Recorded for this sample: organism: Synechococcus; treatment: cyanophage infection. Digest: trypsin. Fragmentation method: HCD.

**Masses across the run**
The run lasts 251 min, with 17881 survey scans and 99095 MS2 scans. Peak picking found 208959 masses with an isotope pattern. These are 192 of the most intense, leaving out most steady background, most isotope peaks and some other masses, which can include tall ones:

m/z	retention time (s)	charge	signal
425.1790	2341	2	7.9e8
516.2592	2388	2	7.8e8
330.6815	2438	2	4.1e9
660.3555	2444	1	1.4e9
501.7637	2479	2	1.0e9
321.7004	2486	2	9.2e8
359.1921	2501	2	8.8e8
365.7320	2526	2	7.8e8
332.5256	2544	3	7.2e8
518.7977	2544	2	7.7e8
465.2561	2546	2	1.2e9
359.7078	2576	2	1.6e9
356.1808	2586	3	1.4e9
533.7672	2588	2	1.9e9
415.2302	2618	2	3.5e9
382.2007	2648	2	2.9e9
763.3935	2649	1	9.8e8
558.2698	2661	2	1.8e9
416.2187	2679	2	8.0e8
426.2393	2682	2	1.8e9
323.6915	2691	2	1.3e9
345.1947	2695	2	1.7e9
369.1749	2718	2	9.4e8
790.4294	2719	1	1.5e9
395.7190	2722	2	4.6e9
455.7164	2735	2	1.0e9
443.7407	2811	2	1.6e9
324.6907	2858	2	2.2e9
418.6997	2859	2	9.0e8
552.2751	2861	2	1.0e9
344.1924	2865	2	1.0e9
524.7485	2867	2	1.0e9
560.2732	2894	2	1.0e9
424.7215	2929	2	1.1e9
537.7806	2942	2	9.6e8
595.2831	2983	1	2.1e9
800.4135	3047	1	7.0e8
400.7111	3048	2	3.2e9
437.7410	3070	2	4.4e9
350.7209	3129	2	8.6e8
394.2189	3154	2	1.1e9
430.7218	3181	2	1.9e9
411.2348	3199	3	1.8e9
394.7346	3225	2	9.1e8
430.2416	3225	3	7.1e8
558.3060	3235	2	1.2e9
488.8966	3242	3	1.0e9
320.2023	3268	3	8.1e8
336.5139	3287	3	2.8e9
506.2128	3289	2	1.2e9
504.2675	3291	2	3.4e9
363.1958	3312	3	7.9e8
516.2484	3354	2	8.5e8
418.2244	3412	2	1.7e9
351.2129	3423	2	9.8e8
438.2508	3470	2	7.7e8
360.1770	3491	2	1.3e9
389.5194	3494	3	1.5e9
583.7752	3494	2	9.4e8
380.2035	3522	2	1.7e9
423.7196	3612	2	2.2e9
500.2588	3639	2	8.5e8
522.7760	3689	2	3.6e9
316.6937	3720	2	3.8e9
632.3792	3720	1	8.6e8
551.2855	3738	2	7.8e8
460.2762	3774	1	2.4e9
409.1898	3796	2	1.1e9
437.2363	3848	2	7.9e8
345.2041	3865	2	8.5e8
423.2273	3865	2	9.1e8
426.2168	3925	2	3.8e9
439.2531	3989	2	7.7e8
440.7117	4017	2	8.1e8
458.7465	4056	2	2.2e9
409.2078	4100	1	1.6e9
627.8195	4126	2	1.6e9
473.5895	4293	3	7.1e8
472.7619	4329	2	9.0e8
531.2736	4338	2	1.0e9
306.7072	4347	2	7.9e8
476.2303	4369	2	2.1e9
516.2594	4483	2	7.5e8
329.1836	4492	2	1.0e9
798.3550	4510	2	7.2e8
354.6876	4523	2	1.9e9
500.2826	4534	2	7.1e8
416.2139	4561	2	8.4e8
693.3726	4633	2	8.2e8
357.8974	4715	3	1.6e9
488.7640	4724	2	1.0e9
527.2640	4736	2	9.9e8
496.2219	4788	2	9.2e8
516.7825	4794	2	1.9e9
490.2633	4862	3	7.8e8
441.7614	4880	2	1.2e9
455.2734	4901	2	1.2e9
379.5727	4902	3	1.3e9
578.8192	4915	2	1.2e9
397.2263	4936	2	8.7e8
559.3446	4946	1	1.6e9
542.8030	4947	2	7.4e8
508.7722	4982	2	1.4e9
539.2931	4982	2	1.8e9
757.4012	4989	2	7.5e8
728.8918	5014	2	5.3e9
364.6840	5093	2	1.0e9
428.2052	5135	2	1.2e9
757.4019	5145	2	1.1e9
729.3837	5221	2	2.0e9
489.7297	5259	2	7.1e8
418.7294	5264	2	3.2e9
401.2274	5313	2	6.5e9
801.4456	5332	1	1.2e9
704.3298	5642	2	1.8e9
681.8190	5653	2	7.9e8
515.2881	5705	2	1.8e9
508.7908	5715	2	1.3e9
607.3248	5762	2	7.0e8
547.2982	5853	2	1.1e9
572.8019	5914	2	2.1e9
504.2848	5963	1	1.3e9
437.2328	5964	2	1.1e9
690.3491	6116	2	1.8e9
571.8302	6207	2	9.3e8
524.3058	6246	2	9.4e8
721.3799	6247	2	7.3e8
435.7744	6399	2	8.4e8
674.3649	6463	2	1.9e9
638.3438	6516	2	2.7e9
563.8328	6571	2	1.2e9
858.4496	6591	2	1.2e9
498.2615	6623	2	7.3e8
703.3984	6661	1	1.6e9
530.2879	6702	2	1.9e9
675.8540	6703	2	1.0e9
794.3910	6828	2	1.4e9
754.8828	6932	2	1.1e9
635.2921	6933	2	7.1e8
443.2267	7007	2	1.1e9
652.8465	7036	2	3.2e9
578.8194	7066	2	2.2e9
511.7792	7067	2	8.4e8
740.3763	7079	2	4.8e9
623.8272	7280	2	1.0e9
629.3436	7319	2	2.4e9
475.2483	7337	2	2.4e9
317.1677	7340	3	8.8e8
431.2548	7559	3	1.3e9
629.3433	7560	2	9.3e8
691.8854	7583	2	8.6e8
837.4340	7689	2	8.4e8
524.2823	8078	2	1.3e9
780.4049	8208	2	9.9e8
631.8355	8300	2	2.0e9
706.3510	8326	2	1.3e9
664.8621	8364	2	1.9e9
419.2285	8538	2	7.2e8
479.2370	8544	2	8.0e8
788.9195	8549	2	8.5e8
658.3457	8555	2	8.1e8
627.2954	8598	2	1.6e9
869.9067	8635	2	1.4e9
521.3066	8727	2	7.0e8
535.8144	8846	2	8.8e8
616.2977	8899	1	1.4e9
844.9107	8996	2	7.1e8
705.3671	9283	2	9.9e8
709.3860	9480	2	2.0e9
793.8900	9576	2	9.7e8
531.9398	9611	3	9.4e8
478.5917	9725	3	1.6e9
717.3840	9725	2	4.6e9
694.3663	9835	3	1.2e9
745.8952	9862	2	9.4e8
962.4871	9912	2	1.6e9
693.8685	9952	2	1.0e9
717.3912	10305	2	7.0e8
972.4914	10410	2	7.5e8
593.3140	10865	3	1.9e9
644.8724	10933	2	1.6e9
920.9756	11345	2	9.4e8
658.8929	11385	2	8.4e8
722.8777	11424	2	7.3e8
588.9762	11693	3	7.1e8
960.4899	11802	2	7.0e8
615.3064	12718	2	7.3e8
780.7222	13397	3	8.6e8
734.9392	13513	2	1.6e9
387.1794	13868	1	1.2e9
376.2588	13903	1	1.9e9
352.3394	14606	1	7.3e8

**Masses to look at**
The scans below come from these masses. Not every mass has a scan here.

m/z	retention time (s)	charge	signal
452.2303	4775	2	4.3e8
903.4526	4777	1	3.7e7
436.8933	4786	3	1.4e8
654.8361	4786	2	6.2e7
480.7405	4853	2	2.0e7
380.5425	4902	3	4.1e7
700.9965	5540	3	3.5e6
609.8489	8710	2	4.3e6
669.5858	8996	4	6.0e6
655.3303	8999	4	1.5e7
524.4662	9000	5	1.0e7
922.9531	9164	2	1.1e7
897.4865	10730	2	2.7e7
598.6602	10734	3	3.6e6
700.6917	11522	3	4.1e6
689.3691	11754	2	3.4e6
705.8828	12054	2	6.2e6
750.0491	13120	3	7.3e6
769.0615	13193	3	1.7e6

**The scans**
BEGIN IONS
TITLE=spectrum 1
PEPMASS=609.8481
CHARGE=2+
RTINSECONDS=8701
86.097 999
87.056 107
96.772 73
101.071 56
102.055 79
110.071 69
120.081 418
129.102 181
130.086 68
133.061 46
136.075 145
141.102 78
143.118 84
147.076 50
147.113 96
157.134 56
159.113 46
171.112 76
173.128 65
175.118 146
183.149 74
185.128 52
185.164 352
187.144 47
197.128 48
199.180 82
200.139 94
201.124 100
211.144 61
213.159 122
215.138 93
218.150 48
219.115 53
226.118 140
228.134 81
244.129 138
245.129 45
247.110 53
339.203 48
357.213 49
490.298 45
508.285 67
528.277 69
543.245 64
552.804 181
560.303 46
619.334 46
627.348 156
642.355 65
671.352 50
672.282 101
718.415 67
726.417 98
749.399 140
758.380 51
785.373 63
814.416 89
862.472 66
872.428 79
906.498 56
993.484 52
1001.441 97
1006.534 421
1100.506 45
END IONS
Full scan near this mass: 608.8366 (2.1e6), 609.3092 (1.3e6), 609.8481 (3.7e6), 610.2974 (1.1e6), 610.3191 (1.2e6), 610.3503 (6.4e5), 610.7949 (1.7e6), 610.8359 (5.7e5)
Peak annotations: Imm-L/I = 86.097; y(9) = 1006.534; a(2) = 185.164; y(1) = 175.118; y(6) = 749.399; b(2) = 213.159; y(7) = 862.472; b(4) = 357.213; b(4)-H2O = 339.203; y(4) = 490.298
Proposed sequence: VIGSLC[Carbamidomethyl]VLTTR [confident]

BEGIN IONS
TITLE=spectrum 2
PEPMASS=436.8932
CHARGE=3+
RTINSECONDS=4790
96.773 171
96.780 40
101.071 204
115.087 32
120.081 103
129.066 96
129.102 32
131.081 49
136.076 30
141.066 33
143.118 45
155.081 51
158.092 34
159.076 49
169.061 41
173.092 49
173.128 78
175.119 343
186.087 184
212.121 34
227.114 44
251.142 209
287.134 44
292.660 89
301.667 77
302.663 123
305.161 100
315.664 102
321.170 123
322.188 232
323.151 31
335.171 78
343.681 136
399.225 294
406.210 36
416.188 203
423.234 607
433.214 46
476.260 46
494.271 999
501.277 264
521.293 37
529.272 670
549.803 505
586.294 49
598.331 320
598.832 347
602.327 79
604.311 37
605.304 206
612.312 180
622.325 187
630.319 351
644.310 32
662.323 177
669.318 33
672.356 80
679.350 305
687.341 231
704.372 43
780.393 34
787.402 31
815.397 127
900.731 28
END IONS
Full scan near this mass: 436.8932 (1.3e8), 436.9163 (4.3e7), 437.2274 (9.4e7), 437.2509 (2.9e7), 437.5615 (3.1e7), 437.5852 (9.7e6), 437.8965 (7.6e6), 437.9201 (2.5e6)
Peak annotations: y(4) = 494.271; b(5) = 529.272; y(3) = 423.234; b(6) = 630.319; y(1) = 175.119; y(6) = 679.350; a(5) = 501.277; y(2) = 322.188; b(7) = 687.341; y(5)-NH3 = 605.304; Imm-Q = 101.071; b(4) = 416.188; y(5) = 622.325; internal GQ = 186.087; b(6)-H2O = 612.312; y(6)-NH3 = 662.323; b(8) = 815.397; y(5)-H2O(2+) = 302.663; Imm-F = 120.081; b(6)(2+) = 315.664; y(2)-NH3 = 305.161; a(6) = 602.327; b(7)-H2O(2+) = 335.171; internal AT-H2O = 155.081; internal AT = 173.092; internal TG = 159.076; internal TG-CO = 131.081; y(4)-H2O = 476.260; b(2)-NH3 = 227.114; internal TGQ = 287.134; y(3)-NH3 = 406.210; y(7) = 780.393; y(1)-NH3 = 158.092; y(3)(2+) = 212.121; internal TG-H2O = 141.066; a(8) = 787.402
Proposed sequence: SRDGLTGQATFR [confident]

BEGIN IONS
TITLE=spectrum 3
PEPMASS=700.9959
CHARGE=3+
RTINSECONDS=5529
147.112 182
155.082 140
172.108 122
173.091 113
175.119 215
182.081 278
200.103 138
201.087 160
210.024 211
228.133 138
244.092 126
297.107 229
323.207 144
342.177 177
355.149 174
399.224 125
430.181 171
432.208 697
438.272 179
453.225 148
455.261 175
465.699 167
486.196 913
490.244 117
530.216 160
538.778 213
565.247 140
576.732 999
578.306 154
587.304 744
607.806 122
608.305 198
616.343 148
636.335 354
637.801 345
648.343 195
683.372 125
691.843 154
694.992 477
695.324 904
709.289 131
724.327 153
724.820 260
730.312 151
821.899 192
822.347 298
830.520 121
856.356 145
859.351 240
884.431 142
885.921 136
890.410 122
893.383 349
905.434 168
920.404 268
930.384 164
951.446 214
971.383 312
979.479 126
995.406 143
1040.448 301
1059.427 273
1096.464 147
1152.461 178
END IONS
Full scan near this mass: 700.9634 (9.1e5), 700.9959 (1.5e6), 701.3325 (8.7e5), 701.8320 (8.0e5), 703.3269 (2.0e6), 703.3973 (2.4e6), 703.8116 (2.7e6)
Peak annotations: p-NH3(3+) = 695.324; p-H2O(3+) = 694.992; y(6) = 636.335; b(13)-NH3(2+) = 724.820; y(17)(2+) = 951.446; y(15)(2+) = 821.899; y(1) = 147.112; y(9) = 905.434; b(13)-H2O(2+) = 724.327; y(9)(2+) = 453.225; b(2) = 200.103; y(16)(2+) = 885.921; a(2) = 172.108
Proposed sequence: QAMQSELDRHPGDPYASAK [fairly confident]

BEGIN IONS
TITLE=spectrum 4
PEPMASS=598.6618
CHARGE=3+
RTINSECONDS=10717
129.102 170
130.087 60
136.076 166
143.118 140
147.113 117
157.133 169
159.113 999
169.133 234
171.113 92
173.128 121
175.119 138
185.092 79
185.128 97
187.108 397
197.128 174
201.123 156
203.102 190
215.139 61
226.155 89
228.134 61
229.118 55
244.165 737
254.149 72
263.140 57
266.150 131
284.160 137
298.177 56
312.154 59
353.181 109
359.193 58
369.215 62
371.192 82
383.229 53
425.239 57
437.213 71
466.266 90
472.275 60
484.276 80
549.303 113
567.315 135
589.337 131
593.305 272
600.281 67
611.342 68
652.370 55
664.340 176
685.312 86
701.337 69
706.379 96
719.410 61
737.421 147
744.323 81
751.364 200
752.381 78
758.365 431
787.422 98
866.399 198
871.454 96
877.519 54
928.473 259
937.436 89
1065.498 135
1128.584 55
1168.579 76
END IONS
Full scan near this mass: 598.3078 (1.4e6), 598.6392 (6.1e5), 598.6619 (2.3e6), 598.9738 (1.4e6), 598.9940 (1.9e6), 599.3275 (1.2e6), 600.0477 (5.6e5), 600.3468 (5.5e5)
Peak annotations: a(2) = 159.113; y(2) = 244.165; y(7) = 758.365; b(2) = 187.108; y(9) = 928.473; internal VP-CO = 169.133; internal VP = 197.128; y(1)-H2O = 129.102; internal SL = 201.123; internal LG-CO = 143.118; b(3) = 284.160; b(6) = 567.315; b(3)-H2O = 266.150; internal SL-CO = 173.128; y(1) = 147.113; b(6)-H2O = 549.303; y(14)(2+) = 706.379; y(8) = 871.454; internal LG = 171.113; y(2)-H2O = 226.155; internal PSVS = 371.192; internal PSVSL = 484.276; internal PS = 185.092; y(6) = 701.337; internal GLG = 228.134; y(1)-NH3 = 130.087; y(4) = 472.275; y(3) = 359.193; y(11) = 1128.584; internal DL = 229.118; b(4) = 383.229
Proposed sequence: SVPVPSVSLGLGNDLDPK [confident]

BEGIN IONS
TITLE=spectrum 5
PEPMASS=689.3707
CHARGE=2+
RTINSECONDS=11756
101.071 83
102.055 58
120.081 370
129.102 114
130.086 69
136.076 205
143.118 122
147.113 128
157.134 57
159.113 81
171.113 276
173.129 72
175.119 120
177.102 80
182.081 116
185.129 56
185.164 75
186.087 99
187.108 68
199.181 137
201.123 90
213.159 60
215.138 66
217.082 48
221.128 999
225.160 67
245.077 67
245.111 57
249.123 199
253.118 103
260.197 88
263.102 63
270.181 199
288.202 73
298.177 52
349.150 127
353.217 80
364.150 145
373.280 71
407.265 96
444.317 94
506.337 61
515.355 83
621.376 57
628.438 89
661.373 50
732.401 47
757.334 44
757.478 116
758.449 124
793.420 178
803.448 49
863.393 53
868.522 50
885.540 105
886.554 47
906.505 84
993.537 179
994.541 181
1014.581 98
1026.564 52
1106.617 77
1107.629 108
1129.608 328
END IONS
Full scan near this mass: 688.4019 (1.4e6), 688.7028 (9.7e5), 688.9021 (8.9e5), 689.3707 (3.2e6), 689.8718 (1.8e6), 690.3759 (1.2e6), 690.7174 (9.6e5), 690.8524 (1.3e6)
Peak annotations: a(2) = 221.128; Imm-F = 120.081; y(10) = 1129.608; b(2) = 249.123; b(3) = 364.150; y(1) = 147.113; y(7) = 757.478; y(1)-H2O = 129.102; y(8) = 885.540; y(9) = 1014.581; y(4) = 444.317; y(6) = 628.438; y(2) = 260.197; Imm-Q = 101.071; y(5) = 515.355; y(3) = 373.280; y(1)-NH3 = 130.086; internal DE = 245.077; internal FD = 263.102; Imm-E = 102.055; internal LA-CO = 157.134; internal LA = 185.129; internal DE-CO = 217.082
Proposed sequence: TFDEQELAALIK [fairly confident]

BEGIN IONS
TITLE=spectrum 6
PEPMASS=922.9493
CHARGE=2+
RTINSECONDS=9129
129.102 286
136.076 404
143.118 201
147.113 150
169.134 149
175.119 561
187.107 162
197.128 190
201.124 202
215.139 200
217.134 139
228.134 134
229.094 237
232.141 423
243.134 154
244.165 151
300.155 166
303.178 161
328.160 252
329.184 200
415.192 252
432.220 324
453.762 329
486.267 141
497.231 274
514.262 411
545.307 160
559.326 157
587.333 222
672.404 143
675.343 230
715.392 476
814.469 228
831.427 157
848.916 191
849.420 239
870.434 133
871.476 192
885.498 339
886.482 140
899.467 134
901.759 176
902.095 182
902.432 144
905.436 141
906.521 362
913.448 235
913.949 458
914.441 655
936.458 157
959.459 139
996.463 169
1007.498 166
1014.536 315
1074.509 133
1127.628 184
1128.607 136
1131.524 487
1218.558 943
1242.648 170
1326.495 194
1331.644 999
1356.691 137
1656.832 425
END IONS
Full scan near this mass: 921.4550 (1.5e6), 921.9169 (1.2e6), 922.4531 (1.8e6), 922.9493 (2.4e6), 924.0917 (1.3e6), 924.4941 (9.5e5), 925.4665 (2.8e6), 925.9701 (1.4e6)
Peak annotations: p-NH3(2+) = 914.441; y(1) = 175.119; p-H2O(2+) = 913.949; Imm-Y = 136.076; y(8) = 996.463; b(3) = 300.155; b(8)-H2O = 831.427
Proposed sequence: LADLADHLYVANQMDR [tentative] / MTTPNRPSGRPESSGNR as its M+1 isotope [doubtful]

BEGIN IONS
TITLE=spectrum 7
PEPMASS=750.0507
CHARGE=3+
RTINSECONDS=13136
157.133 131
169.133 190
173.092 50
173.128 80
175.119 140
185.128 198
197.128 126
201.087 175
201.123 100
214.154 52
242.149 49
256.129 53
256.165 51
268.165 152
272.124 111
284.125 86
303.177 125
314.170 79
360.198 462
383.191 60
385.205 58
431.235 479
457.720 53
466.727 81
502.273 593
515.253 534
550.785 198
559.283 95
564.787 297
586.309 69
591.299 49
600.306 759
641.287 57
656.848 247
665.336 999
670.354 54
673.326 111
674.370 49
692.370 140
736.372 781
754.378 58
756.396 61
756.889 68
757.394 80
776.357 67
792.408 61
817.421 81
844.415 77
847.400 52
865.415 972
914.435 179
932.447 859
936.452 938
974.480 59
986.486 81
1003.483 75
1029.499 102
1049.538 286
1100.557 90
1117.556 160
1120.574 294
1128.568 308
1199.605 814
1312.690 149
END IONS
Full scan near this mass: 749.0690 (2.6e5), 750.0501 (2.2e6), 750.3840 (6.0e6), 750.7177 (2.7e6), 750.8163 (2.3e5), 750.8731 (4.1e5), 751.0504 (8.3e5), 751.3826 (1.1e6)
Peak annotations: y(7) = 665.336; y(9) = 865.415; y(10) = 936.452; b(8) = 932.447; b(11) = 1199.605; y(8) = 736.372; b(11)(2+) = 600.306; y(6) = 502.273; b(9)(2+) = 515.253; y(5) = 431.235; y(4) = 360.198; b(10) = 1128.568; b(10)(2+) = 564.787; y(12) = 1120.574; y(11) = 1049.538; b(12)(2+) = 656.848; internal AI = 185.128; internal PV-CO = 169.133; b(8)-H2O = 914.435; internal AE = 201.087; internal PVA = 268.165; b(12) = 1312.690; b(13)(2+) = 692.370; y(1) = 175.119; internal AI-CO = 157.133; internal PV = 197.128; y(3) = 303.177; internal AEA = 272.124; b(9) = 1029.499; b(7) = 817.421; b(8)(2+) = 466.727; b(14)(2+) 13C = 757.394; internal IAE = 314.170; b(14)(2+) = 756.889; b(15)(2+) = 792.408; internal DPVA = 383.191; internal AIAE = 385.205; b(6) = 670.354; b(8)-H2O(2+) = 457.720; internal AIA = 256.165; internal AE-CO = 173.092; b(11)-H2O(2+) = 591.299
Proposed sequence: GVIREDFDPVAIAEAYAAGGAR [confident]

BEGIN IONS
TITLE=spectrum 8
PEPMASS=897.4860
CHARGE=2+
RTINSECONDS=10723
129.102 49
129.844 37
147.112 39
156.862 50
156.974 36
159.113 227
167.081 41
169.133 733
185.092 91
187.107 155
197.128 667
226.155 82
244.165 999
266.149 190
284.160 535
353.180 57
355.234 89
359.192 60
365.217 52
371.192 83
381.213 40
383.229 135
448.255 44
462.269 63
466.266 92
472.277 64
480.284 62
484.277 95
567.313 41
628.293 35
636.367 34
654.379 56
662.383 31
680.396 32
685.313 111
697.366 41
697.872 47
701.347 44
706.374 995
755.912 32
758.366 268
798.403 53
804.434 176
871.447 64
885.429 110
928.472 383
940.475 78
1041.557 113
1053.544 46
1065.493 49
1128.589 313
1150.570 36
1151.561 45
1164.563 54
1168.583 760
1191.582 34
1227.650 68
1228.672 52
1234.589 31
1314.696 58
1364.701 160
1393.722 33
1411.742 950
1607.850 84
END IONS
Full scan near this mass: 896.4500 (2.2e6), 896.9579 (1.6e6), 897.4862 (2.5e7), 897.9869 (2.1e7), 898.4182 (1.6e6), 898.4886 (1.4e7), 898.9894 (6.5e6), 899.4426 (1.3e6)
Same neutral mass as scan 4, at another charge and at about the same time. The peaks in common include scan 4's y(3), y(4), y(6), y(7), y(8), y(9), y(11) and y(14)(2+).
Peak annotations: y(2) = 244.165; y(14)(2+) = 706.374; y(14) = 1411.742; internal VP-CO = 169.133; internal VP = 197.128; b(3) = 284.160; y(9) = 928.472; y(11) = 1128.589; y(7) = 758.366; a(2) = 159.113; b(3)-H2O = 266.149; y(16)(2+) = 804.434; b(2) = 187.107; b(4) = 383.229; y(10) = 1041.557; internal PSVSL = 484.277; internal PS = 185.092; a(4) = 355.234; y(16) = 1607.850; internal PSVS = 371.192; y(2)-H2O = 226.155; y(12) = 1227.650; y(8) = 871.447; y(4) = 472.277; b(5)-H2O = 462.269; b(5) = 480.284; y(3) = 359.192; y(13) = 1314.696; b(4)-H2O = 365.217; y(1)-H2O = 129.102; y(14)-H2O(2+) 13C = 697.872; y(6) = 701.347; internal PS-H2O = 167.081; y(14)-H2O(2+) = 697.366; b(6) = 567.313; internal PVPS = 381.213; y(1) = 147.112; y(14)-H2O = 1393.722; y(15)(2+) = 755.912
Proposed sequence: SVPVPSVSLGLGNDLDPK [confident]

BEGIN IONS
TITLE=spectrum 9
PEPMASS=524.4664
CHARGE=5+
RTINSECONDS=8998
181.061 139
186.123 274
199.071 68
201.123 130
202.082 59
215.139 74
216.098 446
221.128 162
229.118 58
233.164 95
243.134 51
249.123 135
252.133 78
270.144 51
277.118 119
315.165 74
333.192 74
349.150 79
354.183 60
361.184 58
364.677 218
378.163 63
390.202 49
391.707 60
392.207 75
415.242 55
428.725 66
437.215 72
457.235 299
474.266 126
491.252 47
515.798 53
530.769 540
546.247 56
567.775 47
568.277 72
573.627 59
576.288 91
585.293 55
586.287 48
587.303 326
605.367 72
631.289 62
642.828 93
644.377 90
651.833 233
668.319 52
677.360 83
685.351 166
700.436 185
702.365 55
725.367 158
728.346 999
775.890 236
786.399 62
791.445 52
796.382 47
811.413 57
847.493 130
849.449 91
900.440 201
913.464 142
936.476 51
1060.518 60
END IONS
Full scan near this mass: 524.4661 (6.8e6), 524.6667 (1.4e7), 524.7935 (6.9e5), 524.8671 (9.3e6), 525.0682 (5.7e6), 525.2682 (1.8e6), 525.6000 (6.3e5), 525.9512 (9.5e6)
Peak annotations: y(6) = 728.346; y(9)(2+) = 530.769; b(2) = 216.098; y(8)(2+) = 457.235; internal GK = 186.123; y(13)(2+) = 775.890; y(11)(2+) = 651.833; y(6)(2+) = 364.677; b(8) = 900.440; internal TF-CO = 221.128; y(12)(2+) = 725.367; y(8) = 913.464; internal TF = 249.123; internal VE-CO = 201.123; internal FE = 277.118; y(11)-H2O(2+) = 642.828; b(11)-H2O(2+) = 576.288; internal PAT-H2O = 252.133; internal FGK = 333.192; b(3) = 315.165; internal EL-CO = 215.139; y(3) = 437.215; b(2)-NH3 = 199.071; y(7)(2+) = 428.725; internal TFE = 378.163; y(5) = 631.289; b(7) = 786.399; y(9)(3+) = 354.183; y(15)(3+) = 573.627; internal VE = 229.118; y(14)(2+) = 811.413; b(11)(2+) = 585.293; internal PAT = 270.144; internal EL = 243.134; internal FEL = 390.202; internal TFEL = 491.252
Proposed sequence: SQVEKVDNPATFELFGKPGHFDR [confident]

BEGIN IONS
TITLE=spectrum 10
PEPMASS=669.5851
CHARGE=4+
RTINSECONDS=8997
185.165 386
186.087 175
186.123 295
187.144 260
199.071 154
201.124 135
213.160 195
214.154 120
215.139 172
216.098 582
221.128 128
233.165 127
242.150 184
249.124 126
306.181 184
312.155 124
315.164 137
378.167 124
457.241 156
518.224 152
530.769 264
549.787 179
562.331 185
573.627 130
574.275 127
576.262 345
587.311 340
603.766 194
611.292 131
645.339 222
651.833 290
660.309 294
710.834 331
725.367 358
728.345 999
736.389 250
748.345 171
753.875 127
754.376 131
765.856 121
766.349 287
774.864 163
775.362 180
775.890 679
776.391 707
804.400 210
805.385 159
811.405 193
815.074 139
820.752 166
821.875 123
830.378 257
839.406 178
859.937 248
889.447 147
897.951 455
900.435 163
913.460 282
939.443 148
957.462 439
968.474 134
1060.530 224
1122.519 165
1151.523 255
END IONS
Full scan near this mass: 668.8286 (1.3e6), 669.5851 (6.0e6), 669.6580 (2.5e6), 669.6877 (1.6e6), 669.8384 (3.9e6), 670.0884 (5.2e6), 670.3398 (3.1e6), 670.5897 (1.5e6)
Peak annotations: y(6) = 728.345; y(13)(2+) 13C = 776.391; y(13)(2+) = 775.890; b(2) = 216.098; b(8) = 957.462; y(12)(2+) = 725.367; y(10)(2+) = 587.311; internal GK = 186.123; y(11)(2+) = 651.833; y(8) = 913.460; y(9)(2+) = 530.769; y(15)(2+) = 859.937; y(9) = 1060.530; y(14)(2+) = 811.405; y(7)-NH3 = 839.406; y(21)(3+) = 820.752; y(8)(2+) = 457.241; b(2)-NH3 = 199.071; b(8)-H2O = 939.443; b(3) = 315.164; y(15)(3+) = 573.627; internal TF-CO = 221.128; y(4) = 574.275; internal TF = 249.124; internal TFE = 378.167
Proposed sequence: SQVEK[Carbamidomethyl]VDNPATFELFGKPGHFDR [tentative] / SQVE[Carbamidomethyl]KVDNPATFELFGKPGHFDR [doubtful] / SQVEKVD[Carbamidomethyl]NPATFELFGKPGHFDR [doubtful]

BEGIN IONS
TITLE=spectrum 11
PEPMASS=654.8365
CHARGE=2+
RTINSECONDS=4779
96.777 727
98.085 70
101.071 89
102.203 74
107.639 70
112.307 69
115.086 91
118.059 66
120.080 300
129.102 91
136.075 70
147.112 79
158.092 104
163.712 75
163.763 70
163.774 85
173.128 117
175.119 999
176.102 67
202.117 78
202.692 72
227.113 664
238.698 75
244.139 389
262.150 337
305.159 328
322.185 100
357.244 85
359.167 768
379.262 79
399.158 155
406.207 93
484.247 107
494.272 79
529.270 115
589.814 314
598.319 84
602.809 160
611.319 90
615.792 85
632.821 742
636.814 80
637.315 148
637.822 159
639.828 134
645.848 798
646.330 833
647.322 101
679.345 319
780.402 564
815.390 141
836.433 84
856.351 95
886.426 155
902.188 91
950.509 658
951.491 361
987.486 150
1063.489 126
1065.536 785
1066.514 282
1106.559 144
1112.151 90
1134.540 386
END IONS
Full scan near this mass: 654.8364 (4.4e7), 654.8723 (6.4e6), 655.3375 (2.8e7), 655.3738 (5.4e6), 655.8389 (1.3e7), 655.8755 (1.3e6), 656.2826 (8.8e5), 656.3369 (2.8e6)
Same neutral mass as scan 2, in a different charge state and at about the same time. Recurring here: that scan's b(5), b(8), y(1), y(2), y(4), y(6) and y(7).
Peak annotations: y(1) = 175.119; p-NH3(2+) = 646.330; y(10) = 1065.536; b(3) = 359.167; b(2)-NH3 = 227.113; y(9) = 950.509; y(7) = 780.402; b(2) = 244.139; b(11) = 1134.540; y(2)-NH3 = 305.159; y(6) = 679.345; Imm-F = 120.080; y(11)-NH3(2+) = 602.809; b(4)-NH3 = 399.158; b(9) = 886.426; b(10) = 987.486; a(11) = 1106.559; b(8) = 815.390; b(5) = 529.270; y(1)-NH3 = 158.092; y(2) = 322.185; y(3)-NH3 = 406.207; y(11)(2+) = 611.319; Imm-Q = 101.071; y(4) = 494.272
Proposed sequence: SRDGLTGQATFR [confident]

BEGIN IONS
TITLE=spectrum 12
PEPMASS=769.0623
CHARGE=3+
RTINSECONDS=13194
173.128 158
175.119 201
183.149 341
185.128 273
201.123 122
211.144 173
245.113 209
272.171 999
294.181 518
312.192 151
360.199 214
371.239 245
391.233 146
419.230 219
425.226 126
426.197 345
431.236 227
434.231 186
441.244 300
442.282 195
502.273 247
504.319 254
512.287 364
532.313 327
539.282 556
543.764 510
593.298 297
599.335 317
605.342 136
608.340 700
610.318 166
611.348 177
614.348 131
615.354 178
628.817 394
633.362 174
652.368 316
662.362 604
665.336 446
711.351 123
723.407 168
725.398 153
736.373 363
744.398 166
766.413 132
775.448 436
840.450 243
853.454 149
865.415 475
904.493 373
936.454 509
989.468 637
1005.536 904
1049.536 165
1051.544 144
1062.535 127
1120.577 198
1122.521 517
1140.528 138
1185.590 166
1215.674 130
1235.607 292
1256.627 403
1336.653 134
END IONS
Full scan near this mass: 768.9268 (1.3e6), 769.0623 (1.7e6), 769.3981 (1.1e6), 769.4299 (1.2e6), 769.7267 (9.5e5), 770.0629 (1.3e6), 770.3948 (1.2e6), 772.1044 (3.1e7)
Peak annotations: b(8) = 989.468; b(9)(2+) = 543.764; y(10) = 936.454; y(9) = 865.415; y(7) = 665.336; b(11) = 1256.627; b(11)(2+) = 628.817; y(8) = 736.373; b(10)(2+) = 593.298; y(6) = 502.273; y(5) = 431.236; y(4) = 360.199; y(1) = 175.119; y(12) = 1120.577; b(10) = 1185.590; y(11) = 1049.536
Proposed sequence: [Carbamidomethyl]-GVIREDFDPVAIAEAYAAGGAR [doubtful] / GVIRE[Carbamidomethyl]DFDPVAIAEAYAAGGAR [doubtful] / GVIREDFD[Carbamidomethyl]PVAIAEAYAAGGAR [doubtful] / GVIRED[Carbamidomethyl]FDPVAIAEAYAAGGAR [doubtful]

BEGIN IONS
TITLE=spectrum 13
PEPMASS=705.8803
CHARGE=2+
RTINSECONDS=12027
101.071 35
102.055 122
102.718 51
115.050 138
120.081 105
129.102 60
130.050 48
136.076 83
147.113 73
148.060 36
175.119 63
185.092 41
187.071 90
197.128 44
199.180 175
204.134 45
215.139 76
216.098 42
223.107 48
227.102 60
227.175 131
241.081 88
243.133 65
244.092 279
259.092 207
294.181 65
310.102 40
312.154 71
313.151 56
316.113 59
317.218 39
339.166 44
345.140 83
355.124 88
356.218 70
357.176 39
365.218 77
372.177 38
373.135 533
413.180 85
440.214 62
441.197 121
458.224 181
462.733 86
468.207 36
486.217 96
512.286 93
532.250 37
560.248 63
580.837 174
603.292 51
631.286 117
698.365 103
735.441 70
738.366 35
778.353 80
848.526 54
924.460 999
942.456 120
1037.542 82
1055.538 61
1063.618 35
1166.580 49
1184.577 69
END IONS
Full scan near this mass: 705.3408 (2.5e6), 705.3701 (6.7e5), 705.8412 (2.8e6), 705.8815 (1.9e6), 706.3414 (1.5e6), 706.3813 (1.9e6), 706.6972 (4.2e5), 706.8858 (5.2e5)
Peak annotations: a(2) = 199.180; b(2) = 227.175; Imm-E = 102.055; y(8) = 942.456; Imm-F = 120.081; y(1) = 147.113; b(3) = 356.218; y(10) = 1184.577; y(2) = 294.181; y(9) = 1055.538; y(1)-H2O = 129.102; y(10)-H2O = 1166.580; y(6) = 738.366
Proposed sequence: LLELGFVDTEFK [fairly confident]

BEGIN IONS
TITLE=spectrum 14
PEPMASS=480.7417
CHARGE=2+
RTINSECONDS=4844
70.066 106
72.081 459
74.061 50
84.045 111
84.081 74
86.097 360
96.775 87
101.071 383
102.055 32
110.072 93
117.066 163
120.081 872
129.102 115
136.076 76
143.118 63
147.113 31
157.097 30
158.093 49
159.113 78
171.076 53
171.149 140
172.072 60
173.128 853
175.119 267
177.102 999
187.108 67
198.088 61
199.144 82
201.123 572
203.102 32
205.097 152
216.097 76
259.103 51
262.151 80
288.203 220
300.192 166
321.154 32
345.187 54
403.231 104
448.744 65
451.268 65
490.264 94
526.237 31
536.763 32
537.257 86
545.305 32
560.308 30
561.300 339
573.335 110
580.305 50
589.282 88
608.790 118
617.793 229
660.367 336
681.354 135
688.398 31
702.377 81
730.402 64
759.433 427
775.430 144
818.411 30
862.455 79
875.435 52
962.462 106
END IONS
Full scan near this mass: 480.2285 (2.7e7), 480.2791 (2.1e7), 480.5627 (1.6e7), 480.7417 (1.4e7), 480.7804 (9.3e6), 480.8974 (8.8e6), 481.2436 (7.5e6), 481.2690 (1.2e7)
Peak annotations: Imm-L/I = 86.097; y(1) = 175.119; y(2) = 288.203; a(1) = 117.066; Imm-E-H2O = 84.045; y(5) = 573.335; y(3) = 403.231; y(6) = 702.377; b(2) = 259.103; y(1)-NH3 = 158.093; Imm-E = 102.055
Proposed sequence: [Carbamidomethyl]-SNEGIDLR [tentative]

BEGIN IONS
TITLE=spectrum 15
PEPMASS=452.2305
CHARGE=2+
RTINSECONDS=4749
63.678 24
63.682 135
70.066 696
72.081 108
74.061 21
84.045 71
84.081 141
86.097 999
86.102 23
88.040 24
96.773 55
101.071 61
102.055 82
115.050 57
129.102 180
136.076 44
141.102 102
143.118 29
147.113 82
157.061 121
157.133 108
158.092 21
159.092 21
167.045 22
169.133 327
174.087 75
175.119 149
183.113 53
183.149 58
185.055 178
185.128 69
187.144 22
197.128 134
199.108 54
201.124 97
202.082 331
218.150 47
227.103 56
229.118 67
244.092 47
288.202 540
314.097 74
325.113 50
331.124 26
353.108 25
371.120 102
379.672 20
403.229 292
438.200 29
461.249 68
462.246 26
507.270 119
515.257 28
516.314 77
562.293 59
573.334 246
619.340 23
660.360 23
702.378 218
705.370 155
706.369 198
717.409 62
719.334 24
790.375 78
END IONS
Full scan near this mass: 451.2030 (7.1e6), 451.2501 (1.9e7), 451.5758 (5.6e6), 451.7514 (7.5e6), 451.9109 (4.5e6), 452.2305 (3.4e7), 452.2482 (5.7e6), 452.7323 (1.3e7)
Peak annotations: Imm-L/I = 86.097; y(2) = 288.202; b(2) = 202.082; y(3) = 403.229; y(5) = 573.334; y(6) = 702.378; b(2)-NH3 = 185.055; y(1) = 175.119; b(4)-NH3 = 371.120; internal ID-CO = 201.124; Imm-E = 102.055; y(4) = 516.314; a(2) = 174.087; b(3)-NH3 = 314.097; Imm-E-H2O = 84.045; internal ID = 229.118; internal NE = 244.092; b(3) = 331.124; Imm-D = 88.040; y(1)-NH3 = 158.092
Proposed sequence: SNEGIDLR [confident]

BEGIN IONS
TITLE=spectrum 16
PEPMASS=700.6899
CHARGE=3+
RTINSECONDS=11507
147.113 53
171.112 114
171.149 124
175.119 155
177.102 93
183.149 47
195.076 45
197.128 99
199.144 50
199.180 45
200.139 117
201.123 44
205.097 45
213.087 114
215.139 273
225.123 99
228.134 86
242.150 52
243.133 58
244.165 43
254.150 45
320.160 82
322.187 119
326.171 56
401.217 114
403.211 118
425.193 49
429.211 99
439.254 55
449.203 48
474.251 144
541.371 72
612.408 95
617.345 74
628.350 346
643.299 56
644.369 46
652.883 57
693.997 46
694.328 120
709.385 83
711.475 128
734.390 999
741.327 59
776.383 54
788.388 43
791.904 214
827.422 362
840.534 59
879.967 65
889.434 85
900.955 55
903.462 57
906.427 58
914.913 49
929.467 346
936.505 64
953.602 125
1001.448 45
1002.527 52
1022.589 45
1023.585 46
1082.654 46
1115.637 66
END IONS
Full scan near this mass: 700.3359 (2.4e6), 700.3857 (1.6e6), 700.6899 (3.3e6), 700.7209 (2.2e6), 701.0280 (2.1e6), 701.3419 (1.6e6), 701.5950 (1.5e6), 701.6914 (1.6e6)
Peak annotations: y(13)(2+) = 734.390; y(15)(2+) = 827.422; y(17)(2+) = 929.467; y(11)(2+) = 628.350; a(2) = 215.139; y(14)(2+) = 791.904; y(1) = 175.119; internal DP = 213.087; internal LG = 171.112; b(2)-H2O = 225.123; b(4)-H2O = 429.211; internal GF-CO = 177.102; b(2) = 243.133; y(16)(2+) = 900.955; internal GF = 205.097
Proposed sequence: ELGFADPDGMPLRDVLAQR [fairly confident]

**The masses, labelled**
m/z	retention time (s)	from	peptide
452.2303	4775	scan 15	SNEGIDLR
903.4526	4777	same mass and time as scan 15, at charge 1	SNEGIDLR
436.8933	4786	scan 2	SRDGLTGQATFR
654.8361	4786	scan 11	SRDGLTGQATFR
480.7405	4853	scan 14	[Carbamidomethyl]-SNEGIDLR (only a guess)
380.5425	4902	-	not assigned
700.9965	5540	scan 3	QAMQSELDRHPGDPYASAK
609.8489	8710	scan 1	VIGSLC[Carbamidomethyl]VLTTR
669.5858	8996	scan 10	SQVEK[Carbamidomethyl]VDNPATFELFGKPGHFDR (only a guess)
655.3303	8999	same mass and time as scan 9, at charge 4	SQVEKVDNPATFELFGKPGHFDR
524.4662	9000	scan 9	SQVEKVDNPATFELFGKPGHFDR
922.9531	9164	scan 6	LADLADHLYVANQMDR (uncertain)
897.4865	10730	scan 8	SVPVPSVSLGLGNDLDPK
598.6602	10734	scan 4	SVPVPSVSLGLGNDLDPK
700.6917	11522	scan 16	ELGFADPDGMPLRDVLAQR
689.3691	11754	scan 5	TFDEQELAALIK
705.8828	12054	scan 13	LLELGFVDTEFK
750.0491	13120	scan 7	GVIREDFDPVAIAEAYAAGGAR
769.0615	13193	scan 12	[Carbamidomethyl]-GVIREDFDPVAIAEAYAAGGAR (only a guess)